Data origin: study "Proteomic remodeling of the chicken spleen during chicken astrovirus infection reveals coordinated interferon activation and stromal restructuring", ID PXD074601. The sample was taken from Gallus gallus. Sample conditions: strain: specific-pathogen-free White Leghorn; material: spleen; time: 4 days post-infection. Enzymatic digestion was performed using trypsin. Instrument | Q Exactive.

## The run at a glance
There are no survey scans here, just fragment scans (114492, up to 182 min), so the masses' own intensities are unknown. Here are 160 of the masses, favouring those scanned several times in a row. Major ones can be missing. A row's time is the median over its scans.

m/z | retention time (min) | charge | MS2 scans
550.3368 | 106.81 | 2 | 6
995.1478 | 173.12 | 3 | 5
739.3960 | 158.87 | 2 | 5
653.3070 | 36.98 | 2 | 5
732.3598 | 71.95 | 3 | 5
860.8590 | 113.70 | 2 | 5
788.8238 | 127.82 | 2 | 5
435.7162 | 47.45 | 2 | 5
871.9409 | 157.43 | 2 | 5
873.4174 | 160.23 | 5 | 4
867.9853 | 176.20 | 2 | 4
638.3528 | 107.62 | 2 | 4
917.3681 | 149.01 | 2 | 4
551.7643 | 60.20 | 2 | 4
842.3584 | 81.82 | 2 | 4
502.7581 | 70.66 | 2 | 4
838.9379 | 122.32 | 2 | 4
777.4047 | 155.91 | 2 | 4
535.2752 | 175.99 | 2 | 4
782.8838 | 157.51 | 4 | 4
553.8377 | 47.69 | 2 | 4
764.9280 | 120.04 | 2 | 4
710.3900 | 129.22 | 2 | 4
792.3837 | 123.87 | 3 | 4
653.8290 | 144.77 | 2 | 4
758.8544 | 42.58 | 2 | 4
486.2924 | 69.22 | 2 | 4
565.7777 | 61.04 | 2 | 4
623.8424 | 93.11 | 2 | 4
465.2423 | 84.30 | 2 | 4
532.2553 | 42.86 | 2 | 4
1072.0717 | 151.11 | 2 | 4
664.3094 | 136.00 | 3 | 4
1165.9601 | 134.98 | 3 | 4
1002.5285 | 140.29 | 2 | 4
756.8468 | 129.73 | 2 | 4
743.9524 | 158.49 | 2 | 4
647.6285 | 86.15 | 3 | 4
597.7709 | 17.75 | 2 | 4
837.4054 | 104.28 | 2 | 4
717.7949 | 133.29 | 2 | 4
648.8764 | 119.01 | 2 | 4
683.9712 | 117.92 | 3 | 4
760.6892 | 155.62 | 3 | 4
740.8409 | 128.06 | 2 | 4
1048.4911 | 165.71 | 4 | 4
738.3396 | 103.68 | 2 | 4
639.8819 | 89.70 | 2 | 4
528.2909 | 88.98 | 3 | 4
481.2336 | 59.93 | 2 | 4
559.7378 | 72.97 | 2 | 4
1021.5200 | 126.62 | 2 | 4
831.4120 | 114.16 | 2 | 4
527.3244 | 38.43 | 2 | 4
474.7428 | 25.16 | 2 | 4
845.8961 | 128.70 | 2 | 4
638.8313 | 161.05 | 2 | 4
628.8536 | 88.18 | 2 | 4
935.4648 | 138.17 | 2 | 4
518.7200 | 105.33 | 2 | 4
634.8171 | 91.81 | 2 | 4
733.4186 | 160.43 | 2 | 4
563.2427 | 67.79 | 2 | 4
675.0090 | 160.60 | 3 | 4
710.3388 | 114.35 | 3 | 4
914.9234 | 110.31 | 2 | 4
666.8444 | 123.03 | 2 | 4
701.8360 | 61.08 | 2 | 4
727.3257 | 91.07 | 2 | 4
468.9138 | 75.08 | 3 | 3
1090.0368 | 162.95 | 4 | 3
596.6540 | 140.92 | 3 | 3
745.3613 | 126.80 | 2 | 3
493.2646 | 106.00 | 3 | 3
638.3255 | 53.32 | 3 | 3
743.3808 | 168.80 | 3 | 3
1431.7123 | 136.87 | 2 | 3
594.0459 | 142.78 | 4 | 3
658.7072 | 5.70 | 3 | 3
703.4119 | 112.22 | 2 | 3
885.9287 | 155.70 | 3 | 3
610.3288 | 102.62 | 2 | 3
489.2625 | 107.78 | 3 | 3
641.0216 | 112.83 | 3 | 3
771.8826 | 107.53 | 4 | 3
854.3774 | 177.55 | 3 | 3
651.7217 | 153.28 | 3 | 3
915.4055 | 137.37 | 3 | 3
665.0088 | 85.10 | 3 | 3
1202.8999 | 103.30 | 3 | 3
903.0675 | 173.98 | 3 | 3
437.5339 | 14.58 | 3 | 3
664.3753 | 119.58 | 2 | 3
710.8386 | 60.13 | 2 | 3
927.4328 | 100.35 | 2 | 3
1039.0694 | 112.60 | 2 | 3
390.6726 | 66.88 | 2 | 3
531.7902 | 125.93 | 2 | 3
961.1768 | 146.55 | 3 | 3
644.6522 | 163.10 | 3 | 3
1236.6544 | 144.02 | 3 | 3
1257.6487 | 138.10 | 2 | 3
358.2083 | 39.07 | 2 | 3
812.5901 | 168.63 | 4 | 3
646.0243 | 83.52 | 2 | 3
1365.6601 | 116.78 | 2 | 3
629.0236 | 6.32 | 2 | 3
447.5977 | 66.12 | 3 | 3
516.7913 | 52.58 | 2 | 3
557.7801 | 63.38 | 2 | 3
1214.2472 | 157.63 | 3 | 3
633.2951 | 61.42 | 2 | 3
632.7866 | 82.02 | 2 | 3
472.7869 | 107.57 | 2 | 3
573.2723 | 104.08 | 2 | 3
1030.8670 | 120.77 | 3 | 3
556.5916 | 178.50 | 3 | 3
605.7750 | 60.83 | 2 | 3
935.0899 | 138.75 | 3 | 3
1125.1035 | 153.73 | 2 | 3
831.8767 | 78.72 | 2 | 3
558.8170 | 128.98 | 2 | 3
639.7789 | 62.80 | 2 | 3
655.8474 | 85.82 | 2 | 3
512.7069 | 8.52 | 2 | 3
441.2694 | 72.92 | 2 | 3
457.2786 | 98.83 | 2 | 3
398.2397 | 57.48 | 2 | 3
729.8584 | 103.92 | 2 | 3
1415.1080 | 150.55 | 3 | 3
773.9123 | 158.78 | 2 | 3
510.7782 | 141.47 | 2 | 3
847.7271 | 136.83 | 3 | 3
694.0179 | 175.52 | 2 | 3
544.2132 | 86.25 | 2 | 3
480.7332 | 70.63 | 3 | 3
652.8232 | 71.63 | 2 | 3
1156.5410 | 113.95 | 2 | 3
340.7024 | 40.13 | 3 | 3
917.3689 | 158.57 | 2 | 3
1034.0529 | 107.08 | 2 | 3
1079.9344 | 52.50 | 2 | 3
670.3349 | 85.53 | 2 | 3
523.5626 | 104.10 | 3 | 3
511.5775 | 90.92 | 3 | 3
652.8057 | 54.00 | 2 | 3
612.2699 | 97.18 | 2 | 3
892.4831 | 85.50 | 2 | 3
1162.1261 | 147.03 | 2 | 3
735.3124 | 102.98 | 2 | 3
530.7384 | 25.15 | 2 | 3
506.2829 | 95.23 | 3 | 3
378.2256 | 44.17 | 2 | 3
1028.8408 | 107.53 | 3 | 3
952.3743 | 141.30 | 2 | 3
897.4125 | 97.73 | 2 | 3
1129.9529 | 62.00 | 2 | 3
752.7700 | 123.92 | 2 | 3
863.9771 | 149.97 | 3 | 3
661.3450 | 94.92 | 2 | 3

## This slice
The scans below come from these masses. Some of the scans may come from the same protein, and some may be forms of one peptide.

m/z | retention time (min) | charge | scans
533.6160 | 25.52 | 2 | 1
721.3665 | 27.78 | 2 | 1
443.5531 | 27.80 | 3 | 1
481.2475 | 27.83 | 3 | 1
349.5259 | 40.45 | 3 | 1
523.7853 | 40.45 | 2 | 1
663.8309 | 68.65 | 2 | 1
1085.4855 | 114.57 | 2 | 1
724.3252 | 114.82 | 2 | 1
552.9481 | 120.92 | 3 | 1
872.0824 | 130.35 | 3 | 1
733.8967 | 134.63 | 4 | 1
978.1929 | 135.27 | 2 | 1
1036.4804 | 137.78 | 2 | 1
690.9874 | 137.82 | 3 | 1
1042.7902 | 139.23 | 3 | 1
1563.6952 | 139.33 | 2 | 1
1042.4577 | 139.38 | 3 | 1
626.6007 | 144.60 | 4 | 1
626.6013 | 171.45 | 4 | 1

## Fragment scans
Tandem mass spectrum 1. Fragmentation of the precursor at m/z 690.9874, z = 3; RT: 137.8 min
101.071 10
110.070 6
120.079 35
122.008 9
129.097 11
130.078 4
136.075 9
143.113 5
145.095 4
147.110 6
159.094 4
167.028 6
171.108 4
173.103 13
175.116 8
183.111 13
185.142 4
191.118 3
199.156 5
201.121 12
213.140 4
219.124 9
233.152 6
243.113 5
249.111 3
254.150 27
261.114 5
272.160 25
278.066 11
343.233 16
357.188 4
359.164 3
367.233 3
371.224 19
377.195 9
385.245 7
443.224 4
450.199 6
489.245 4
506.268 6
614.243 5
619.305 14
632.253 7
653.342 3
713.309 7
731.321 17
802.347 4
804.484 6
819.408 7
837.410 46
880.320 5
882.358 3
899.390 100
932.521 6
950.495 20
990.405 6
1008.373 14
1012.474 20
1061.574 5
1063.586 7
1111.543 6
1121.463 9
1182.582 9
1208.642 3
Hits: {"DKDDGTVC(mmts)QLLFANQTEK": "90%"}
Source protein: NADH-cytochrome b5 reductase 3 (A4GALT, A0A8V0YHD4)
Assigned peaks:
101.071 10 imm. Q
110.070 6 ?
120.079 35 imm. F
122.008 9 ?
129.097 11 ?
130.078 4 ?
136.075 9 ?
143.113 5 ?
145.095 4 ?
147.110 6 y1
159.094 4 ?
167.028 6 ?
171.108 4 ?
173.103 13 ?
175.116 8 ?
183.111 13 ?
185.142 4 ?
191.118 3 ?
199.156 5 ?
201.121 12 ?
213.140 4 ?
219.124 9 ?
233.152 6 ?
243.113 5 ?
249.111 3 ?
254.150 27 ?
261.114 5 ?
272.160 25 ?
278.066 11 ?
343.233 16 ?
357.188 4 ?
359.164 3 ?
367.233 3 ?
371.224 19 ?
377.195 9 ?
385.245 7 ?
443.224 4 ?
450.199 6 ?
489.245 4 ?
506.268 6 ?
614.243 5 b6-H2O
619.305 14 y5
632.253 7 b6
653.342 3 ?
713.309 7 b7-H2O
731.321 17 b7
802.347 4 ?
804.484 6 ?
819.408 7 y7-H2O
837.410 46 y7
880.320 5 b8
882.358 3 ?
899.390 100 ?
932.521 6 ?
950.495 20 y8
990.405 6 ?
1008.373 14 b9
1012.474 20 ?
1061.574 5 ?
1063.586 7 y9
1111.543 6 ?
1121.463 9 b10
1182.582 9 ?
1208.642 3 ?
Probably co-isolated: VTAVIPC(mmts)FPYAR, 2+, precursor 691.85. Ions: b3 at 272.160, y5 at 653.342, y7 at 899.390, y8 at 1012.474, y9 at 1111.543, y10 at 1182.582

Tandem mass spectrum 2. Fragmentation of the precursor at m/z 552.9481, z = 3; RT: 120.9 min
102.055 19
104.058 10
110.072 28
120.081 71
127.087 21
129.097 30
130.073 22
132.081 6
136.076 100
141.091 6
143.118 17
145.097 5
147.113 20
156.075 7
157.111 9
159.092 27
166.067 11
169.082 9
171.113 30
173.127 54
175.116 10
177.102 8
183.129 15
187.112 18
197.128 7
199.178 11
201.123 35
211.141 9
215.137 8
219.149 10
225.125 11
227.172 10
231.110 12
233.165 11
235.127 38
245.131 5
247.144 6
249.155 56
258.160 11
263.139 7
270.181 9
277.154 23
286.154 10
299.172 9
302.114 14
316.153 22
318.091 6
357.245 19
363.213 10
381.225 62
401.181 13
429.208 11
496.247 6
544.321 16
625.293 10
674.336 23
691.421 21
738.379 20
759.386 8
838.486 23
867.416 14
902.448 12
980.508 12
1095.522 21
Hits: {"LYVWDLEIEDPHK": "99%"}
Source protein: Polycomb protein EED (EED, Q5ZKH3)
Assigned peaks:
102.055 19 imm. E
104.058 10 ?
110.072 28 imm. H
120.081 71 ?
127.087 21 ?
129.097 30 ?
130.073 22 ?
132.081 6 ?
136.076 100 imm. Y
141.091 6 ?
143.118 17 ?
145.097 5 ?
147.113 20 y1
156.075 7 ?
157.111 9 ?
159.092 27 imm. W
166.067 11 ?
169.082 9 ?
171.113 30 ?
173.127 54 ?
175.116 10 ?
177.102 8 ?
183.129 15 ?
187.112 18 ?
197.128 7 ?
199.178 11 ?
201.123 35 ?
211.141 9 ?
215.137 8 ?
219.149 10 ?
225.125 11 ?
227.172 10 ?
231.110 12 ?
233.165 11 ?
235.127 38 ?
245.131 5 ?
247.144 6 ?
249.155 56 a2
258.160 11 ?
263.139 7 ?
270.181 9 ?
277.154 23 b2
286.154 10 ?
299.172 9 ?
302.114 14 ?
316.153 22 ?
318.091 6 ?
357.245 19 ?
363.213 10 y3-H2O
381.225 62 y3
401.181 13 internal VWD
429.208 11 ?
496.247 6 y4
544.321 16 ?
625.293 10 y5
674.336 23 ?
691.421 21 ?
738.379 20 y6
759.386 8 ?
838.486 23 ?
867.416 14 y7
902.448 12 ?
980.508 12 y8
1095.522 21 y9

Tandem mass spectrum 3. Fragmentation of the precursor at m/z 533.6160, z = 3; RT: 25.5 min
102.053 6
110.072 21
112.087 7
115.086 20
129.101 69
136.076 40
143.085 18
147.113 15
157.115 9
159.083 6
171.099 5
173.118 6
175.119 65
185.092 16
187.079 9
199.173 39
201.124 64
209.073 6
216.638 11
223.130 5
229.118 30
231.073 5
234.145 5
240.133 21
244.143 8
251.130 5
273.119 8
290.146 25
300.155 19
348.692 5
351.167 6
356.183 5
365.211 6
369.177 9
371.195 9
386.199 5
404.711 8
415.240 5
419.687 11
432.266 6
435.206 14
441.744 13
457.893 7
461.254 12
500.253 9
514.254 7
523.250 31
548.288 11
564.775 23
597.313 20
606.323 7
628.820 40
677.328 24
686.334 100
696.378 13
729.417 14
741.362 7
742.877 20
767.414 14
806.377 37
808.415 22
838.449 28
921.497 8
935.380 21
Hits: {"LIDKEEVSHDTRR as its M+1 isotope": "99%"}
Source protein: NADH-cytochrome b5 reductase 3 (A4GALT, A0A8V0YHD4)
Assigned peaks:
102.053 6 ?
110.072 21 imm. H
112.087 7 imm. R-NH3
115.086 20 ?
129.101 69 ?
136.076 40 ?
143.085 18 ?
147.113 15 ?
157.115 9 ?
159.083 6 ?
171.099 5 ?
173.118 6 ?
175.119 65 y1
185.092 16 ?
187.079 9 ?
199.173 39 ?
201.124 64 ?
209.073 6 ?
216.638 11 y3 2+
223.130 5 ?
229.118 30 ?
231.073 5 ?
234.145 5 ?
240.133 21 ?
244.143 8 ?
251.130 5 ?
273.119 8 ?
290.146 25 ?
300.155 19 ?
348.692 5 ?
351.167 6 ?
356.183 5 b6-NH3 2+
365.211 6 ?
369.177 9 ?
371.195 9 ?
386.199 5 y6 2+
404.711 8 ?
415.240 5 y3-NH3
419.687 11 ?
432.266 6 y3
435.206 14 ?
441.744 13 ?
457.893 7 y11 3+
461.254 12 ?
500.253 9 y8 2+
514.254 7 ?
523.250 31 ?
548.288 11 ?
564.775 23 y9 2+
597.313 20 ?
606.323 7 ?
628.820 40 y10 2+
677.328 24 y11-H2O 2+
686.334 100 y11 2+
696.378 13 ?
729.417 14 ?
741.362 7 ?
742.877 20 y12 2+
767.414 14 ?
806.377 37 ?
808.415 22 ?
838.449 28 ?
921.497 8 ?
935.380 21 ?

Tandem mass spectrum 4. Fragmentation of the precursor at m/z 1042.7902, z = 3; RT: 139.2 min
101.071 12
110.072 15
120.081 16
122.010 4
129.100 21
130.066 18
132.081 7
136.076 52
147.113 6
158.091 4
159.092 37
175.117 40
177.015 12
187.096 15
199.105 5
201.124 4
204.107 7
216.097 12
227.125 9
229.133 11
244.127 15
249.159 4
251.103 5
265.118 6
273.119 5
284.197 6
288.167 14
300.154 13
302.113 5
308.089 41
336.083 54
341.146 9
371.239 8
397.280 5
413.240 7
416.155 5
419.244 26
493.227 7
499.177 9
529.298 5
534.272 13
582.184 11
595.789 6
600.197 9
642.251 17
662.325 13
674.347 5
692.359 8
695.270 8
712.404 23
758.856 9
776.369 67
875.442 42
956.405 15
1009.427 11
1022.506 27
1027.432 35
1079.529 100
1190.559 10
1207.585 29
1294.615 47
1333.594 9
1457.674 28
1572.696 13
Hits: {"C(mmts)WYTLDKAPENWDYSQGFVNQDMIR as its M+1 isotope": "90%", "C(mmts)WYTLDKAPEN(deam)WDYSQGFVNQDMIR": "10%"}
Deamidation and a 13C precursor both add about 1 Da.
Source protein: NADH-cytochrome b5 reductase 3 (A4GALT, A0A8V0YHD4)
Assigned peaks (first sequence):
101.071 12 imm. Q
110.072 15 ?
120.081 16 imm. F
122.010 4 a1
129.100 21 ?
130.066 18 ?
132.081 7 ?
136.076 52 imm. Y
147.113 6 ?
158.091 4 y1-NH3
159.092 37 imm. W
175.117 40 y1
177.015 12 ?
187.096 15 ?
199.105 5 ?
201.124 4 ?
204.107 7 ?
216.097 12 internal SQ
227.125 9 ?
229.133 11 ?
244.127 15 internal DK
249.159 4 ?
251.103 5 internal YS
265.118 6 internal YT
273.119 5 internal SQG
284.197 6 ?
288.167 14 ?
300.154 13 ?
302.113 5 internal WD
308.089 41 a2
336.083 54 b2
341.146 9 internal PEN
371.239 8 ?
397.280 5 ?
413.240 7 ?
416.155 5 internal NWD
419.244 26 y3
493.227 7 internal YTLD
499.177 9 ?
529.298 5 ?
534.272 13 y4
582.184 11 b4-H2O
595.789 6 y10-NH3 2+
600.197 9 b4
642.251 17 internal PENWD
662.325 13 y5
674.347 5 ?
692.359 8 ?
695.270 8 b5-H2O
712.404 23 ?
758.856 9 ?
776.369 67 y6
875.442 42 y7
956.405 15 b7
1009.427 11 b8-H2O
1022.506 27 y8
1027.432 35 b8
1079.529 100 y9
1190.559 10 y10-NH3
1207.585 29 y10
1294.615 47 y11
1333.594 9 ?
1457.674 28 y12
1572.696 13 y13

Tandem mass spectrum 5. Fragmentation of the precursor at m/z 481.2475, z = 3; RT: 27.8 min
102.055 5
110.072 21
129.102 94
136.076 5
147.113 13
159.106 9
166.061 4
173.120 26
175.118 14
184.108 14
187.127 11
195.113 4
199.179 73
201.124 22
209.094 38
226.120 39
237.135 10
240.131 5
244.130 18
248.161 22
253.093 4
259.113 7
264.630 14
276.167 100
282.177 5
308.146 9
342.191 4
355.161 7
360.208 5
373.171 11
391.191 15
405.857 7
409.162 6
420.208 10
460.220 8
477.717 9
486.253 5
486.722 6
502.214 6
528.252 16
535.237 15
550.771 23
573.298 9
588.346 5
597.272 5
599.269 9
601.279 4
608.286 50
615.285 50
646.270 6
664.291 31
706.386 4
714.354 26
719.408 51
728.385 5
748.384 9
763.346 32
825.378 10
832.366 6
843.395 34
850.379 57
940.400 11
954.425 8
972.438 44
Hits: {"LIDKEEVSHDTR": "99%"}
Source protein: NADH-cytochrome b5 reductase 3 (A4GALT, A0A8V0YHD4)
Assigned peaks:
102.055 5 imm. E
110.072 21 imm. H
129.102 94 ?
136.076 5 ?
147.113 13 ?
159.106 9 ?
166.061 4 ?
173.120 26 ?
175.118 14 y1
184.108 14 ?
187.127 11 ?
195.113 4 ?
199.179 73 a2
201.124 22 ?
209.094 38 ?
226.120 39 ?
237.135 10 ?
240.131 5 ?
244.130 18 internal DK
248.161 22 ?
253.093 4 internal HD
259.113 7 ?
264.630 14 y4 2+
276.167 100 y2
282.177 5 ?
308.146 9 y5 2+
342.191 4 ?
355.161 7 internal DKE-H2O
360.208 5 ?
373.171 11 internal DKE
391.191 15 y3
405.857 7 y10 3+
409.162 6 ?
420.208 10 ?
460.220 8 ?
477.717 9 y8-H2O 2+
486.253 5 internal IDKE
486.722 6 y8 2+
502.214 6 internal DKEE
528.252 16 y4
535.237 15 ?
550.771 23 y9 2+
573.298 9 ?
588.346 5 ?
597.272 5 y5-H2O
599.269 9 ?
601.279 4 ?
608.286 50 y10 2+
615.285 50 y5
646.270 6 ?
664.291 31 ?
706.386 4 ?
714.354 26 y6
719.408 51 ?
728.385 5 b6
748.384 9 ?
763.346 32 ?
825.378 10 y7-H2O
832.366 6 ?
843.395 34 y7
850.379 57 ?
940.400 11 ?
954.425 8 y8-H2O
972.438 44 y8
Probably co-isolated: ISVEDGDTK, 2+, precursor 482.24. Ions: y1 at 147.113, b2 at 201.124, y2 at 248.161, y4 at 420.208, y5 at 535.237, b6 at 601.279, y7 at 763.346, y8 at 850.379

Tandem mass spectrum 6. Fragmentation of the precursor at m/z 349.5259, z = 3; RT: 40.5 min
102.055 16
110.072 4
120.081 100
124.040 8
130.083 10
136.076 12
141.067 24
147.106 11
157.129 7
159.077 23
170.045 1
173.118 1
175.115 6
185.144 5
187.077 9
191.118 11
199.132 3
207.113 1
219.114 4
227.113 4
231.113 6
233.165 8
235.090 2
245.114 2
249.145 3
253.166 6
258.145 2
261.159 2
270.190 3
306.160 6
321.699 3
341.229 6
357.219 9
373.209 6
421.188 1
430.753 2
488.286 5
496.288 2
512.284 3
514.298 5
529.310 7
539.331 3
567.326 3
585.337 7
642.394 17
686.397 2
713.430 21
Hits: {"GEFAIRPEK": "99%"}
Source protein: NADH-cytochrome b5 reductase 3 (A4GALT, A0A8V0YHD4)
Assigned peaks:
102.055 16 imm. E
110.072 4 ?
120.081 100 imm. F
124.040 8 ?
130.083 10 ?
136.076 12 ?
141.067 24 ?
147.106 11 ?
157.129 7 ?
159.077 23 a2
170.045 1 ?
173.118 1 ?
175.115 6 ?
185.144 5 ?
187.077 9 ?
191.118 11 internal FA-CO
199.132 3 ?
207.113 1 ?
219.114 4 internal FA
227.113 4 ?
231.113 6 ?
233.165 8 ?
235.090 2 ?
245.114 2 ?
249.145 3 ?
253.166 6 ?
258.145 2 y2-H2O
261.159 2 ?
270.190 3 internal IR
306.160 6 ?
321.699 3 y5 2+
341.229 6 internal AIR
357.219 9 y6 2+
373.209 6 y3
421.188 1 ?
430.753 2 y7 2+
488.286 5 ?
496.288 2 internal IRPE
512.284 3 y4-NH3
514.298 5 ?
529.310 7 y4
539.331 3 ?
567.326 3 ?
585.337 7 ?
642.394 17 y5
686.397 2 ?
713.430 21 y6

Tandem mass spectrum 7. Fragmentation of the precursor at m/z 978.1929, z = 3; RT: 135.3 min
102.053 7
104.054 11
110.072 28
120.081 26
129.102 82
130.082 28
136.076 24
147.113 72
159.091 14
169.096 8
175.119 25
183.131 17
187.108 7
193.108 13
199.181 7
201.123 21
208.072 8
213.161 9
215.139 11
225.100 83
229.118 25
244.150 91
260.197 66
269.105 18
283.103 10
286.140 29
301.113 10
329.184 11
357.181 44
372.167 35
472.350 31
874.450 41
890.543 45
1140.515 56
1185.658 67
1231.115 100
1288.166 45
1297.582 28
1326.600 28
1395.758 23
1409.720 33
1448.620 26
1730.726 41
Hits: {"IDGALVVRPYTPISSDDDKGFVDLVIK": "90%"}
Source protein: NADH-cytochrome b5 reductase 3 (A4GALT, A0A8V0YHD4)
Assigned peaks:
102.053 7 ?
104.054 11 ?
110.072 28 ?
120.081 26 imm. F
129.102 82 y1-H2O
130.082 28 ?
136.076 24 imm. Y
147.113 72 y1
159.091 14 ?
169.096 8 ?
175.119 25 ?
183.131 17 ?
187.108 7 ?
193.108 13 ?
199.181 7 ?
201.123 21 a2
208.072 8 ?
213.161 9 internal LV
215.139 11 ?
225.100 83 ?
229.118 25 b2
244.150 91 ?
260.197 66 y2
269.105 18 ?
283.103 10 ?
286.140 29 b3
301.113 10 ?
329.184 11 a4
357.181 44 b4
372.167 35 ?
472.350 31 y4
874.450 41 y16 2+
890.543 45 y8
1140.515 56 ?
1185.658 67 b11
1231.115 100 b23 2+
1288.166 45 ?
1297.582 28 ?
1326.600 28 ?
1395.758 23 ?
1409.720 33 ?
1448.620 26 ?
1730.726 41 ?

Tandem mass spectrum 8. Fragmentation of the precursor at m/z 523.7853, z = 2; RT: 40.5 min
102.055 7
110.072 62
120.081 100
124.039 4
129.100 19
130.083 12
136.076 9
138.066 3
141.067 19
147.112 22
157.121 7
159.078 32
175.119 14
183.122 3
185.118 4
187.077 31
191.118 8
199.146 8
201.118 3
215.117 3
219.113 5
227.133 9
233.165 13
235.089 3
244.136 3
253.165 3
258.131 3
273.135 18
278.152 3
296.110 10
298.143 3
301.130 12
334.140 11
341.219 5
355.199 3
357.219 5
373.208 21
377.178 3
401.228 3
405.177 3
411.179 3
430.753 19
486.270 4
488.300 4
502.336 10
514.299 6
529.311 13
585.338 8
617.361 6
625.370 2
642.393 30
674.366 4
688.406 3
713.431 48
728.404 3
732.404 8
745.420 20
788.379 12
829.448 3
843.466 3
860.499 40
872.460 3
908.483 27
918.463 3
Same neutral mass as scan 6, in a different charge state and at about the same time. Recurring here: scan 6's y3, y4, y5, y6, y6 2+ and y7 2+.
Hits: {"GEFAIRPEK": "99%"}
Source protein: NADH-cytochrome b5 reductase 3 (A4GALT, A0A8V0YHD4)
Assigned peaks:
102.055 7 imm. E
110.072 62 ?
120.081 100 imm. F
124.039 4 ?
129.100 19 ?
130.083 12 ?
136.076 9 ?
138.066 3 ?
141.067 19 ?
147.112 22 y1
157.121 7 ?
159.078 32 a2
175.119 14 ?
183.122 3 ?
185.118 4 ?
187.077 31 ?
191.118 8 internal FA-CO
199.146 8 ?
201.118 3 ?
215.117 3 ?
219.113 5 internal FA
227.133 9 ?
233.165 13 ?
235.089 3 ?
244.136 3 ?
253.165 3 ?
258.131 3 ?
273.135 18 ?
278.152 3 ?
296.110 10 ?
298.143 3 ?
301.130 12 ?
334.140 11 b3
341.219 5 ?
355.199 3 y3-H2O
357.219 5 y6 2+
373.208 21 y3
377.178 3 ?
401.228 3 ?
405.177 3 b4
411.179 3 ?
430.753 19 y7 2+
486.270 4 y8-H2O 2+
488.300 4 internal FAIR
502.336 10 ?
514.299 6 ?
529.311 13 y4
585.338 8 ?
617.361 6 ?
625.370 2 y5-NH3
642.393 30 y5
674.366 4 b6
688.406 3 ?
713.431 48 y6
728.404 3 ?
732.404 8 ?
745.420 20 ?
788.379 12 ?
829.448 3 ?
843.466 3 y7-NH3
860.499 40 y7
872.460 3 ?
908.483 27 ?
918.463 3 ?

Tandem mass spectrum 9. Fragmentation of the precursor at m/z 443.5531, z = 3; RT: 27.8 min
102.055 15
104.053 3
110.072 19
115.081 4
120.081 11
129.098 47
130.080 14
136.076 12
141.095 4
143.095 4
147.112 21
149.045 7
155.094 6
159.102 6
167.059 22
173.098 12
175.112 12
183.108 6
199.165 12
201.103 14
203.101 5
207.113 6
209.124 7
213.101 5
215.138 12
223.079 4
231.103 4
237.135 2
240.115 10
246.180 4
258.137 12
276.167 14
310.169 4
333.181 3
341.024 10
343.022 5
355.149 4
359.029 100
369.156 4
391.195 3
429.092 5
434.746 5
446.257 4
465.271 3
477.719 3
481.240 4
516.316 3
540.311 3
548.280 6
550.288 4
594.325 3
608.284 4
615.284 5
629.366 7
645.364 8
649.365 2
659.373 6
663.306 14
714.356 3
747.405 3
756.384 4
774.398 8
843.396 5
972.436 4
Against scan 5, the neutral mass is about 113.08 Da lighter. Recurring here: that scan's y2, y3, y5, y7, y8 and y10 2+.
Hits: {"IDKEEVSHDTR": "90%"}
Source protein: NADH-cytochrome b5 reductase 3 (A4GALT, A0A8V0YHD4)
Assigned peaks:
102.055 15 imm. E
104.053 3 ?
110.072 19 imm. H
115.081 4 ?
120.081 11 ?
129.098 47 ?
130.080 14 ?
136.076 12 ?
141.095 4 ?
143.095 4 ?
147.112 21 ?
149.045 7 ?
155.094 6 ?
159.102 6 ?
167.059 22 ?
173.098 12 ?
175.112 12 ?
183.108 6 ?
199.165 12 ?
201.103 14 ?
203.101 5 ?
207.113 6 ?
209.124 7 ?
213.101 5 ?
215.138 12 ?
223.079 4 ?
231.103 4 ?
237.135 2 ?
240.115 10 ?
246.180 4 ?
258.137 12 ?
276.167 14 y2
310.169 4 ?
333.181 3 ?
341.024 10 ?
343.022 5 ?
355.149 4 ?
359.029 100 ?
369.156 4 ?
391.195 3 y3
429.092 5 ?
434.746 5 ?
446.257 4 ?
465.271 3 ?
477.719 3 y8-H2O 2+
481.240 4 ?
516.316 3 ?
540.311 3 ?
548.280 6 ?
550.288 4 ?
594.325 3 ?
608.284 4 y10 2+
615.284 5 y5
629.366 7 ?
645.364 8 ?
649.365 2 ?
659.373 6 ?
663.306 14 ?
714.356 3 ?
747.405 3 ?
756.384 4 ?
774.398 8 ?
843.396 5 y7
972.436 4 y8

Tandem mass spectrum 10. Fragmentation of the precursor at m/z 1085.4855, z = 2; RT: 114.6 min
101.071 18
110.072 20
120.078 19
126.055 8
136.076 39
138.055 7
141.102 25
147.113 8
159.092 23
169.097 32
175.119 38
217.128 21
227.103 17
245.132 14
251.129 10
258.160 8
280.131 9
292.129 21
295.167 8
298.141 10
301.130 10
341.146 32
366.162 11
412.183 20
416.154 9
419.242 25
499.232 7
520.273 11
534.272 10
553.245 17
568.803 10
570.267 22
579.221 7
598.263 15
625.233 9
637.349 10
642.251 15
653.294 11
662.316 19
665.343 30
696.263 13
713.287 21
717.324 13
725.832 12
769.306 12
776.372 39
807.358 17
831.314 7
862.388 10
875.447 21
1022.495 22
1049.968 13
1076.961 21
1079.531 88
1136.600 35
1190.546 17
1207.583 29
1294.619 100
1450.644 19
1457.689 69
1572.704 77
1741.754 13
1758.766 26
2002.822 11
Hits: {"APENWDYSQGFVNQDMIR": "99%"}
Source protein: NADH-cytochrome b5 reductase 3 (A4GALT, A0A8V0YHD4)
Assigned peaks:
101.071 18 imm. Q
110.072 20 ?
120.078 19 ?
126.055 8 ?
136.076 39 imm. Y
138.055 7 ?
141.102 25 a2
147.113 8 ?
159.092 23 imm. W
169.097 32 b2
175.119 38 y1
217.128 21 ?
227.103 17 internal PE
245.132 14 internal MI
251.129 10 ?
258.160 8 ?
280.131 9 b3-H2O
292.129 21 ?
295.167 8 ?
298.141 10 b3
301.130 10 internal NW
341.146 32 internal PEN
366.162 11 ?
412.183 20 b4
416.154 9 internal NWD
419.242 25 y3
499.232 7 ?
520.273 11 ?
534.272 10 y4
553.245 17 ?
568.803 10 ?
570.267 22 a5
579.221 7 internal NWDY
598.263 15 b5
625.233 9 ?
637.349 10 ?
642.251 15 internal PENWD
653.294 11 ?
662.316 19 ?
665.343 30 ?
696.263 13 b6-NH3
713.287 21 b6
717.324 13 ?
725.832 12 ?
769.306 12 ?
776.372 39 y6
807.358 17 ?
831.314 7 ?
862.388 10 ?
875.447 21 y7
1022.495 22 y8
1049.968 13 y17 2+
1076.961 21 prec-NH3 2+
1079.531 88 y9
1136.600 35 ?
1190.546 17 y10-NH3
1207.583 29 y10
1294.619 100 y11
1450.644 19 ?
1457.689 69 y12
1572.704 77 y13
1741.754 13 y14-NH3
1758.766 26 y14
2002.822 11 ?

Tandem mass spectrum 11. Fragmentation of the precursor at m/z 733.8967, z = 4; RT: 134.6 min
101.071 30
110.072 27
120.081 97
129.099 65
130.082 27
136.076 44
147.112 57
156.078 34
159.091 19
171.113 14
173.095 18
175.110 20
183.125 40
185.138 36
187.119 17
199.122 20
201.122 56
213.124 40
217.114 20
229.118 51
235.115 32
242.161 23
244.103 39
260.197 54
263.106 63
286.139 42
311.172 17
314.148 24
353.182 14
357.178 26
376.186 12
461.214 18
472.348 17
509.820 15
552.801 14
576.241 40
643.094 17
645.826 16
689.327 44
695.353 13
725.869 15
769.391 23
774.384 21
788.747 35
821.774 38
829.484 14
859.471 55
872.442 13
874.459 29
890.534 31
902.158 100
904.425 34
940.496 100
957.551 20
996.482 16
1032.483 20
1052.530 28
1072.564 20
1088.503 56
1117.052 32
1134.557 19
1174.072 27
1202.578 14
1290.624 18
Same neutral mass as scan 7, in a different charge state. Recurring here: that scan's b2, b3, b4, y1, y2, y4, y8 and y16 2+.
Hits: {"IDGALVVRPYTPISSDDDKGFVDLVIK": "99%"}
Source protein: NADH-cytochrome b5 reductase 3 (A4GALT, A0A8V0YHD4)
Assigned peaks:
101.071 30 ?
110.072 27 ?
120.081 97 imm. F
129.099 65 ?
130.082 27 ?
136.076 44 imm. Y
147.112 57 y1
156.078 34 ?
159.091 19 ?
171.113 14 ?
173.095 18 ?
175.110 20 ?
183.125 40 ?
185.138 36 ?
187.119 17 ?
199.122 20 ?
201.122 56 a2
213.124 40 ?
217.114 20 ?
229.118 51 b2
235.115 32 ?
242.161 23 ?
244.103 39 ?
260.197 54 y2
263.106 63 ?
286.139 42 b3
311.172 17 ?
314.148 24 ?
353.182 14 ?
357.178 26 b4
376.186 12 ?
461.214 18 ?
472.348 17 y4
509.820 15 y9 2+
552.801 14 ?
576.241 40 ?
643.094 17 ?
645.826 16 ?
689.327 44 ?
695.353 13 ?
725.869 15 y13 2+
769.391 23 y14 2+
774.384 21 ?
788.747 35 y21 3+
821.774 38 y22 3+
829.484 14 ?
859.471 55 y23 3+
872.442 13 ?
874.459 29 y16 2+
890.534 31 y8
902.158 100 y25 3+
904.425 34 ?
940.496 100 y26 3+
957.551 20 ?
996.482 16 ?
1032.483 20 ?
1052.530 28 ?
1072.564 20 ?
1088.503 56 ?
1117.052 32 ?
1134.557 19 ?
1174.072 27 ?
1202.578 14 ?
1290.624 18 ?

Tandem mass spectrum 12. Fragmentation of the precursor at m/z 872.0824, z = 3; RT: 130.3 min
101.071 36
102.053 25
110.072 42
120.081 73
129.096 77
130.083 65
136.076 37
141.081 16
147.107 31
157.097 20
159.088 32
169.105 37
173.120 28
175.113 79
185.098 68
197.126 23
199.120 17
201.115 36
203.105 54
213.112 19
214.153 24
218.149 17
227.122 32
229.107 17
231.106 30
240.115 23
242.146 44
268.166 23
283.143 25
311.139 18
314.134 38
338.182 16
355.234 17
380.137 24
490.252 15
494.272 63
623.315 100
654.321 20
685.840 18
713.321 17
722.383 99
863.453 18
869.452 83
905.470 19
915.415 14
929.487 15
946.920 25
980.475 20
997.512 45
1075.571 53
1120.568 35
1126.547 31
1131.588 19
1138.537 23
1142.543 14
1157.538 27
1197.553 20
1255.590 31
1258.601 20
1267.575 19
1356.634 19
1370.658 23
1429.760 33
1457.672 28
Hits: {"TTEFGEIHELTTEEQFVEGVYR": "99%"}
Source protein: Transthyretin (TTR, P27731)
Assigned peaks:
101.071 36 imm. Q
102.053 25 imm. E
110.072 42 imm. H
120.081 73 imm. F
129.096 77 ?
130.083 65 ?
136.076 37 imm. Y
141.081 16 ?
147.107 31 ?
157.097 20 internal GV
159.088 32 ?
169.105 37 ?
173.120 28 ?
175.113 79 ?
185.098 68 ?
197.126 23 ?
199.120 17 ?
201.115 36 ?
203.105 54 b2
213.112 19 ?
214.153 24 ?
218.149 17 ?
227.122 32 ?
229.107 17 ?
231.106 30 ?
240.115 23 ?
242.146 44 ?
268.166 23 ?
283.143 25 ?
311.139 18 ?
314.134 38 b3-H2O
338.182 16 y2
355.234 17 ?
380.137 24 ?
490.252 15 y8-H2O 2+
494.272 63 y4
623.315 100 y5
654.321 20 ?
685.840 18 ?
713.321 17 ?
722.383 99 y6
863.453 18 ?
869.452 83 y7
905.470 19 ?
915.415 14 b8
929.487 15 ?
946.920 25 b16 2+
980.475 20 y8-NH3
997.512 45 y8
1075.571 53 ?
1120.568 35 ?
1126.547 31 y9
1131.588 19 ?
1138.537 23 ?
1142.543 14 ?
1157.538 27 b10
1197.553 20 y20-H2O 2+
1255.590 31 y10
1258.601 20 b11
1267.575 19 ?
1356.634 19 y11
1370.658 23 ?
1429.760 33 ?
1457.672 28 y12

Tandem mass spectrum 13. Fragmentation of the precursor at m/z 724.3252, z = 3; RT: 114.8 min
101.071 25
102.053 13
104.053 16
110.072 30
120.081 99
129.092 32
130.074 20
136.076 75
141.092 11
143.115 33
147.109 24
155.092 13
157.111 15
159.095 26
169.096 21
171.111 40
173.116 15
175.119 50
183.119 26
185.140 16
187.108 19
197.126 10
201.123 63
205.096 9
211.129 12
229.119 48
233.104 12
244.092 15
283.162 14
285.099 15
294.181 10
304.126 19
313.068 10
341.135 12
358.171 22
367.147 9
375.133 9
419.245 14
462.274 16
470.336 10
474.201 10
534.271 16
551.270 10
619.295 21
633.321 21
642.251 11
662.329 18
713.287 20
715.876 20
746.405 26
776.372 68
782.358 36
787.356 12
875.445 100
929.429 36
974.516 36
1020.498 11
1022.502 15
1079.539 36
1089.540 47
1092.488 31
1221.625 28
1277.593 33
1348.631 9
Hits: {"APENWDYSQGFVNQDMIR as its M+1 isotope": "95%"}
Source protein: NADH-cytochrome b5 reductase 3 (A4GALT, A0A8V0YHD4)
Assigned peaks:
101.071 25 imm. Q
102.053 13 ?
104.053 16 imm. M
110.072 30 ?
120.081 99 imm. F
129.092 32 ?
130.074 20 ?
136.076 75 imm. Y
141.092 11 ?
143.115 33 ?
147.109 24 ?
155.092 13 ?
157.111 15 ?
159.095 26 ?
169.096 21 b2
171.111 40 ?
173.116 15 ?
175.119 50 y1
183.119 26 ?
185.140 16 ?
187.108 19 ?
197.126 10 ?
201.123 63 ?
205.096 9 ?
211.129 12 ?
229.119 48 ?
233.104 12 ?
244.092 15 ?
283.162 14 ?
285.099 15 ?
294.181 10 ?
304.126 19 ?
313.068 10 ?
341.135 12 ?
358.171 22 ?
367.147 9 ?
375.133 9 internal QDM
419.245 14 y3
462.274 16 ?
470.336 10 ?
474.201 10 ?
534.271 16 y4
551.270 10 ?
619.295 21 ?
633.321 21 ?
642.251 11 internal PENWD
662.329 18 y5
713.287 20 b6
715.876 20 ?
746.405 26 ?
776.372 68 y6
782.358 36 ?
787.356 12 ?
875.445 100 y7
929.429 36 ?
974.516 36 ?
1020.498 11 ?
1022.502 15 y8
1079.539 36 y9
1089.540 47 ?
1092.488 31 ?
1221.625 28 ?
1277.593 33 y11-NH3
1348.631 9 ?

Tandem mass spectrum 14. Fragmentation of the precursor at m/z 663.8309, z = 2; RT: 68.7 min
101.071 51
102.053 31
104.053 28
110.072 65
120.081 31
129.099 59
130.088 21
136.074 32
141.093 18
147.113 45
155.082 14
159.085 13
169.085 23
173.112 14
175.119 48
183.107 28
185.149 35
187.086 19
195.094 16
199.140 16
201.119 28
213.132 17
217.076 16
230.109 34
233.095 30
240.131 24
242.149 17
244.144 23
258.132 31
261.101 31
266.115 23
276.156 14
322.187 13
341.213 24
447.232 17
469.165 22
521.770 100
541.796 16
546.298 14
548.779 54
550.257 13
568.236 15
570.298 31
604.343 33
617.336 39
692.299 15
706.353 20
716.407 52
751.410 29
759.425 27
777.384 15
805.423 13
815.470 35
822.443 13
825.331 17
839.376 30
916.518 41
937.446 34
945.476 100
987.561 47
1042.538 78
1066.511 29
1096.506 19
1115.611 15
Hits: {"DESHVADALLEK": "90%"}
Source protein: Neurolysin, mitochondrial (NLN, A0A8V0YM53)
Assigned peaks:
101.071 51 ?
102.053 31 ?
104.053 28 ?
110.072 65 imm. H
120.081 31 ?
129.099 59 ?
130.088 21 y1-NH3
136.074 32 ?
141.093 18 ?
147.113 45 y1
155.082 14 ?
159.085 13 ?
169.085 23 ?
173.112 14 ?
175.119 48 ?
183.107 28 ?
185.149 35 ?
187.086 19 ?
195.094 16 ?
199.140 16 ?
201.119 28 ?
213.132 17 ?
217.076 16 ?
230.109 34 ?
233.095 30 ?
240.131 24 ?
242.149 17 ?
244.144 23 ?
258.132 31 ?
261.101 31 ?
266.115 23 ?
276.156 14 y2
322.187 13 ?
341.213 24 ?
447.232 17 ?
469.165 22 b4
521.770 100 ?
541.796 16 y10 2+
546.298 14 ?
548.779 54 ?
550.257 13 ?
568.236 15 b5
570.298 31 ?
604.343 33 ?
617.336 39 ?
692.299 15 ?
706.353 20 ?
716.407 52 ?
751.410 29 ?
759.425 27 y7
777.384 15 ?
805.423 13 ?
815.470 35 ?
822.443 13 ?
825.331 17 b8
839.376 30 ?
916.518 41 ?
937.446 34 ?
945.476 100 ?
987.561 47 ?
1042.538 78 ?
1066.511 29 ?
1096.506 19 ?
1115.611 15 ?

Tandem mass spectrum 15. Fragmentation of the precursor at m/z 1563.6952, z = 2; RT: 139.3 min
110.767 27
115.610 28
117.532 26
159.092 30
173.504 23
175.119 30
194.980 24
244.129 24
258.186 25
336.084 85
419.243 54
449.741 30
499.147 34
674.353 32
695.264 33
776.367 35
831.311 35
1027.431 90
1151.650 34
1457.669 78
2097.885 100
Hits: {"C(mmts)WYTLDKAPENWDYSQGFVNQDMIR as its M+1 isotope": "90%"}
Source protein: NADH-cytochrome b5 reductase 3 (A4GALT, A0A8V0YHD4)
Assigned peaks:
110.767 27 ?
115.610 28 ?
117.532 26 ?
159.092 30 imm. W
173.504 23 ?
175.119 30 y1
194.980 24 ?
244.129 24 internal DK
258.186 25 ?
336.084 85 b2
419.243 54 y3
449.741 30 ?
499.147 34 b3
674.353 32 ?
695.264 33 b5-H2O
776.367 35 y6
831.311 35 ?
1027.431 90 b8
1151.650 34 ?
1457.669 78 y12
2097.885 100 ?

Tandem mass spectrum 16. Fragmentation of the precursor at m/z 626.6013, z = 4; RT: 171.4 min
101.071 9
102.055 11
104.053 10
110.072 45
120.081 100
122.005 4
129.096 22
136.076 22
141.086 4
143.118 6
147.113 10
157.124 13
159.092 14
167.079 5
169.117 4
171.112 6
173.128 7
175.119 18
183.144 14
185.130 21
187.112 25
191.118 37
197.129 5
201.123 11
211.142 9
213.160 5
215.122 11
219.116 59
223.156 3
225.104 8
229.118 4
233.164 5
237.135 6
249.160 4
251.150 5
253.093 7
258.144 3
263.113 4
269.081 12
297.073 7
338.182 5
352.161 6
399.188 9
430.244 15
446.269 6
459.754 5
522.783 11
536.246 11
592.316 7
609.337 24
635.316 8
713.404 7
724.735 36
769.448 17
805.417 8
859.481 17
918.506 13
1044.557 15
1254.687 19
Hits: {"FALPSVDHVLGLPIGQHIYLSAR": "90%"}
Source protein: NADH-cytochrome b5 reductase 3 (A4GALT, A0A8V0YHD4)
Assigned peaks:
101.071 9 imm. Q
102.055 11 ?
104.053 10 ?
110.072 45 imm. H
120.081 100 imm. F
122.005 4 ?
129.096 22 ?
136.076 22 imm. Y
141.086 4 ?
143.118 6 internal LG-CO
147.113 10 ?
157.124 13 ?
159.092 14 ?
167.079 5 ?
169.117 4 ?
171.112 6 internal LG
173.128 7 internal LS-CO
175.119 18 y1
183.144 14 ?
185.130 21 internal AL
187.112 25 ?
191.118 37 a2
197.129 5 ?
201.123 11 internal LS
211.142 9 internal LP
213.160 5 internal VL
215.122 11 ?
219.116 59 b2
223.156 3 internal HI-CO
225.104 8 ?
229.118 4 ?
233.164 5 ?
237.135 6 internal HV
249.160 4 ?
251.150 5 internal HI
253.093 7 internal DH
258.144 3 ?
263.113 4 ?
269.081 12 ?
297.073 7 ?
338.182 5 ?
352.161 6 internal VDH
399.188 9 internal PSVD
430.244 15 y7 2+
446.269 6 y4
459.754 5 ?
522.783 11 y9 2+
536.246 11 internal PSVDH
592.316 7 y5-NH3
609.337 24 y5
635.316 8 internal PSVDHV
713.404 7 ?
724.735 36 y20 3+
769.448 17 y14 2+
805.417 8 ?
859.481 17 y7
918.506 13 ?
1044.557 15 y9
1254.687 19 y11

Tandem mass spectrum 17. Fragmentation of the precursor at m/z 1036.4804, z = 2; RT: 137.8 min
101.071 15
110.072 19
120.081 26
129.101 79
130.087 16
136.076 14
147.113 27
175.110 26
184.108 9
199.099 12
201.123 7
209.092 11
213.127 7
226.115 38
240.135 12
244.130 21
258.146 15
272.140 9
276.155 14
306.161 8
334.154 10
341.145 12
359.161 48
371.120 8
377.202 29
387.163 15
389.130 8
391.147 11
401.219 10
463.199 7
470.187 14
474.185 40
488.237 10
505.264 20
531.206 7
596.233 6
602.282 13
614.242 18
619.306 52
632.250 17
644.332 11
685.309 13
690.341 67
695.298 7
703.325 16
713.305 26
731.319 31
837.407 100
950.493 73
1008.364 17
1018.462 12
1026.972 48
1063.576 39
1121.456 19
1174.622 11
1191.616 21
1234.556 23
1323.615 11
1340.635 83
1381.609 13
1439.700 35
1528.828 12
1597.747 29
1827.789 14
Hits: {"DKDDGTVC(mmts)QLLFANQTEK as its M+1 isotope": "99%"}
Source protein: NADH-cytochrome b5 reductase 3 (A4GALT, A0A8V0YHD4)
Assigned peaks:
101.071 15 imm. Q
110.072 19 ?
120.081 26 imm. F
129.101 79 y1-H2O
130.087 16 y1-NH3
136.076 14 ?
147.113 27 y1
175.110 26 ?
184.108 9 ?
199.099 12 ?
201.123 7 internal TV
209.092 11 ?
213.127 7 ?
226.115 38 b2-H2O
240.135 12 ?
244.130 21 b2
258.146 15 y2-H2O
272.140 9 ?
276.155 14 y2
306.161 8 ?
334.154 10 ?
341.145 12 b3-H2O
359.161 48 b3
371.120 8 ?
377.202 29 y3
387.163 15 ?
389.130 8 internal DDGT
391.147 11 internal C(mmts)QL
401.219 10 ?
463.199 7 ?
470.187 14 ?
474.185 40 b4
488.237 10 y4-NH3
505.264 20 y4
531.206 7 b5
596.233 6 ?
602.282 13 y5-NH3
614.242 18 b6-H2O
619.306 52 y5
632.250 17 b6
644.332 11 ?
685.309 13 ?
690.341 67 y6
695.298 7 ?
703.325 16 a7
713.305 26 b7-H2O
731.319 31 b7
837.407 100 y7
950.493 73 y8
1008.364 17 b9
1018.462 12 ?
1026.972 48 prec-H2O 2+
1063.576 39 y9
1121.456 19 b10
1174.622 11 y10-NH3
1191.616 21 y10
1234.556 23 b11
1323.615 11 y11-NH3
1340.635 83 y11
1381.609 13 b12
1439.700 35 y12
1528.828 12 ?
1597.747 29 y14
1827.789 14 ?

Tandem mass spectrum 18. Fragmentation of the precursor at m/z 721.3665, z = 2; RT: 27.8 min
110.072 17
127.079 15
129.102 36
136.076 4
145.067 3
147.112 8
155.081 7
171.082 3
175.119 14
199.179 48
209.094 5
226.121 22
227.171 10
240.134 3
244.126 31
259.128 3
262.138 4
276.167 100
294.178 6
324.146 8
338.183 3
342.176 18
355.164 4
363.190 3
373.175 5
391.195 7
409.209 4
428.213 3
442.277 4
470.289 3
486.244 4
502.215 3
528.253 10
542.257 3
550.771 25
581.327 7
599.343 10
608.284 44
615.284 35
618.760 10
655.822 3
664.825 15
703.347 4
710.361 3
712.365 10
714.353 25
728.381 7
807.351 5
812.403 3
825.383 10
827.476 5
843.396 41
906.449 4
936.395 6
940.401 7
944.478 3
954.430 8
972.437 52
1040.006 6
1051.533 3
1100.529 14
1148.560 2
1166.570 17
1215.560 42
The same neutral mass as scan 5, in a different charge state and at about the same time. Recurring here: scan 5's y3, y4, y5, y6, y7, y8, y9 2+ and y10 2+.
Hits: {"LIDKEEVSHDTR": "99%"}
Source protein: NADH-cytochrome b5 reductase 3 (A4GALT, A0A8V0YHD4)
Assigned peaks:
110.072 17 imm. H
127.079 15 ?
129.102 36 ?
136.076 4 ?
145.067 3 ?
147.112 8 ?
155.081 7 ?
171.082 3 ?
175.119 14 y1
199.179 48 a2
209.094 5 ?
226.121 22 ?
227.171 10 ?
240.134 3 ?
244.126 31 ?
259.128 3 ?
262.138 4 ?
276.167 100 y2
294.178 6 ?
324.146 8 ?
338.183 3 ?
342.176 18 ?
355.164 4 ?
363.190 3 ?
373.175 5 ?
391.195 7 y3
409.209 4 ?
428.213 3 ?
442.277 4 ?
470.289 3 ?
486.244 4 ?
502.215 3 internal DKEE
528.253 10 y4
542.257 3 y9-NH3 2+
550.771 25 y9 2+
581.327 7 b5-H2O
599.343 10 b5
608.284 44 y10 2+
615.284 35 y5
618.760 10 ?
655.822 3 y11-H2O 2+
664.825 15 y11 2+
703.347 4 ?
710.361 3 ?
712.365 10 prec-H2O 2+
714.353 25 y6
728.381 7 b6
807.351 5 ?
812.403 3 ?
825.383 10 y7-H2O
827.476 5 ?
843.396 41 y7
906.449 4 ?
936.395 6 ?
940.401 7 ?
944.478 3 ?
954.430 8 y8-H2O
972.437 52 y8
1040.006 6 ?
1051.533 3 b9
1100.529 14 y9
1148.560 2 b10-H2O
1166.570 17 b10
1215.560 42 y10

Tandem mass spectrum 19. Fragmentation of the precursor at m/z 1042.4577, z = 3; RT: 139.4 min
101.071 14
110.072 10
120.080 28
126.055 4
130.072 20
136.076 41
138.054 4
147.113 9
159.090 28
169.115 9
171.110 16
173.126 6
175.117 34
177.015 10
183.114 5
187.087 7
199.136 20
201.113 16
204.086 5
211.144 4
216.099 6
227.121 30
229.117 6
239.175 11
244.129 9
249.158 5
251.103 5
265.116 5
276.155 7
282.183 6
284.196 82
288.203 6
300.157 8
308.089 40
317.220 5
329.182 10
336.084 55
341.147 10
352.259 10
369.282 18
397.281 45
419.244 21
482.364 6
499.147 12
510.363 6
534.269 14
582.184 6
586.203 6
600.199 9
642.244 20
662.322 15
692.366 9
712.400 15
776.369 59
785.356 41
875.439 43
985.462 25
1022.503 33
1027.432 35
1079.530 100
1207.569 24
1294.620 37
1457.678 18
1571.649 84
Against scan 10, this peptide measures about 955.39 Da heavier. Recurring here: that scan's y4, y6, y7, y8, y9, y10, y11 and y12.
Hits: {"C(mmts)WYTLDKAPENWDYSQGFVNQDMIR": "99%"}
Source protein: NADH-cytochrome b5 reductase 3 (A4GALT, A0A8V0YHD4)
Assigned peaks:
101.071 14 imm. Q
110.072 10 ?
120.080 28 imm. F
126.055 4 ?
130.072 20 ?
136.076 41 imm. Y
138.054 4 ?
147.113 9 ?
159.090 28 imm. W
169.115 9 ?
171.110 16 ?
173.126 6 ?
175.117 34 y1
177.015 10 ?
183.114 5 ?
187.087 7 ?
199.136 20 ?
201.113 16 ?
204.086 5 ?
211.144 4 ?
216.099 6 internal SQ
227.121 30 ?
229.117 6 internal LD
239.175 11 ?
244.129 9 internal DK
249.158 5 ?
251.103 5 internal YS
265.116 5 internal YT
276.155 7 ?
282.183 6 ?
284.196 82 ?
288.203 6 y2
300.157 8 ?
308.089 40 a2
317.220 5 ?
329.182 10 ?
336.084 55 b2
341.147 10 internal PEN
352.259 10 ?
369.282 18 ?
397.281 45 ?
419.244 21 y3
482.364 6 ?
499.147 12 b3
510.363 6 ?
534.269 14 y4
582.184 6 b4-H2O
586.203 6 ?
600.199 9 b4
642.244 20 ?
662.322 15 y5
692.366 9 ?
712.400 15 ?
776.369 59 y6
785.356 41 ?
875.439 43 y7
985.462 25 ?
1022.503 33 y8
1027.432 35 b8
1079.530 100 y9
1207.569 24 y10
1294.620 37 y11
1457.678 18 y12
1571.649 84 ?

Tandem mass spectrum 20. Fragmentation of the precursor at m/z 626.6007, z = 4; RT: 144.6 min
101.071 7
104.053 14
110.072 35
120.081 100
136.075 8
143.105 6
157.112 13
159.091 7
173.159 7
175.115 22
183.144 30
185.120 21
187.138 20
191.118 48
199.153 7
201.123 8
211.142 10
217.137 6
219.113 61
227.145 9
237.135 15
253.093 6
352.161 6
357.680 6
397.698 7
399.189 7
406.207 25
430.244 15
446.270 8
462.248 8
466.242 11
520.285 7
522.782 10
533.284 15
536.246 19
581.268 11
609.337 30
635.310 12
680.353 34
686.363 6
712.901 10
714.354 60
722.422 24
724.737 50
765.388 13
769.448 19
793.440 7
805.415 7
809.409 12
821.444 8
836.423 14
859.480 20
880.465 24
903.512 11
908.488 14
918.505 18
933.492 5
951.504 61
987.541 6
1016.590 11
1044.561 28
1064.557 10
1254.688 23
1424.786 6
Same precursor as scan 16, but 27 min earlier. The peaks in common include scan 16's y5, y7, y7 2+, y9, y9 2+, y11, y14 2+ and y20 3+.
Hits: {"FALPSVDHVLGLPIGQHIYLSAR": "99%"}
Source protein: NADH-cytochrome b5 reductase 3 (A4GALT, A0A8V0YHD4)
Assigned peaks:
101.071 7 imm. Q
104.053 14 ?
110.072 35 imm. H
120.081 100 imm. F
136.075 8 imm. Y
143.105 6 ?
157.112 13 ?
159.091 7 ?
173.159 7 ?
175.115 22 ?
183.144 30 ?
185.120 21 ?
187.138 20 ?
191.118 48 a2
199.153 7 ?
201.123 8 internal LS
211.142 10 ?
217.137 6 ?
219.113 61 b2
227.145 9 ?
237.135 15 internal HV
253.093 6 internal DH
352.161 6 internal VDH
357.680 6 ?
397.698 7 ?
399.189 7 internal PSVD
406.207 25 ?
430.244 15 y7 2+
446.270 8 y4
462.248 8 ?
466.242 11 ?
520.285 7 ?
522.782 10 y9 2+
533.284 15 internal PIGQH
536.246 19 internal PSVDH
581.268 11 ?
609.337 30 y5
635.310 12 ?
680.353 34 ?
686.363 6 ?
712.901 10 y13 2+
714.354 60 ?
722.422 24 y6
724.737 50 y20 3+
765.388 13 ?
769.448 19 y14 2+
793.440 7 ?
805.415 7 ?
809.409 12 ?
821.444 8 ?
836.423 14 ?
859.480 20 y7
880.465 24 ?
903.512 11 ?
908.488 14 ?
918.505 18 ?
933.492 5 ?
951.504 61 ?
987.541 6 y8
1016.590 11 ?
1044.561 28 y9
1064.557 10 ?
1254.688 23 y11
1424.786 6 ?

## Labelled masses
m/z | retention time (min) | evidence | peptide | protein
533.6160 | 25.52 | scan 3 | LIDKEEVSHDTRR as its M+1 isotope | A4GALT
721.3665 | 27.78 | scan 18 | LIDKEEVSHDTR | A4GALT
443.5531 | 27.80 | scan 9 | IDKEEVSHDTR | A4GALT
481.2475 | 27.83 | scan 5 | LIDKEEVSHDTR | A4GALT
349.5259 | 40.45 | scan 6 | GEFAIRPEK | A4GALT
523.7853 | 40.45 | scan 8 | GEFAIRPEK | A4GALT
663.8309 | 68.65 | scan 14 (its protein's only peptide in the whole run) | DESHVADALLEK | NLN (rests on one peptide)
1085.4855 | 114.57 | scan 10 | APENWDYSQGFVNQDMIR | A4GALT
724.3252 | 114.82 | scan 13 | APENWDYSQGFVNQDMIR as its M+1 isotope | A4GALT
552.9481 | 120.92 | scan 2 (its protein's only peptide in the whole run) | LYVWDLEIEDPHK | EED (rests on one peptide)
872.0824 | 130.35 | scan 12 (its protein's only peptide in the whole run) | TTEFGEIHELTTEEQFVEGVYR | TTR (rests on one peptide)
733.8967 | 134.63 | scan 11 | IDGALVVRPYTPISSDDDKGFVDLVIK | A4GALT
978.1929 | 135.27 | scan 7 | IDGALVVRPYTPISSDDDKGFVDLVIK | A4GALT
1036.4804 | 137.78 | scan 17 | DKDDGTVC(mmts)QLLFANQTEK as its M+1 isotope | A4GALT
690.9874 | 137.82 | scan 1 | DKDDGTVC(mmts)QLLFANQTEK | A4GALT
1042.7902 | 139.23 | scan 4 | C(mmts)WYTLDKAPENWDYSQGFVNQDMIR as its M+1 isotope | A4GALT
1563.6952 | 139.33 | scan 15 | C(mmts)WYTLDKAPENWDYSQGFVNQDMIR as its M+1 isotope | A4GALT
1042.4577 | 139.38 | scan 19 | C(mmts)WYTLDKAPENWDYSQGFVNQDMIR | A4GALT
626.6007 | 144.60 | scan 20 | FALPSVDHVLGLPIGQHIYLSAR | A4GALT
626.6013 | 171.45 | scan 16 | FALPSVDHVLGLPIGQHIYLSAR | A4GALT

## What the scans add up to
- Scans 1, 3, 4, 5, 6, 7, 8, 9, 10, 11, 13, 15, 16, 17, 18, 19 and 20: 9 peptides of NADH-cytochrome b5 reductase 3 (A4GALT, A0A8V0YHD4). These scans cover residues 153-165, 168-217, 261-269, 303-320 and 341-365 of its 407 residues.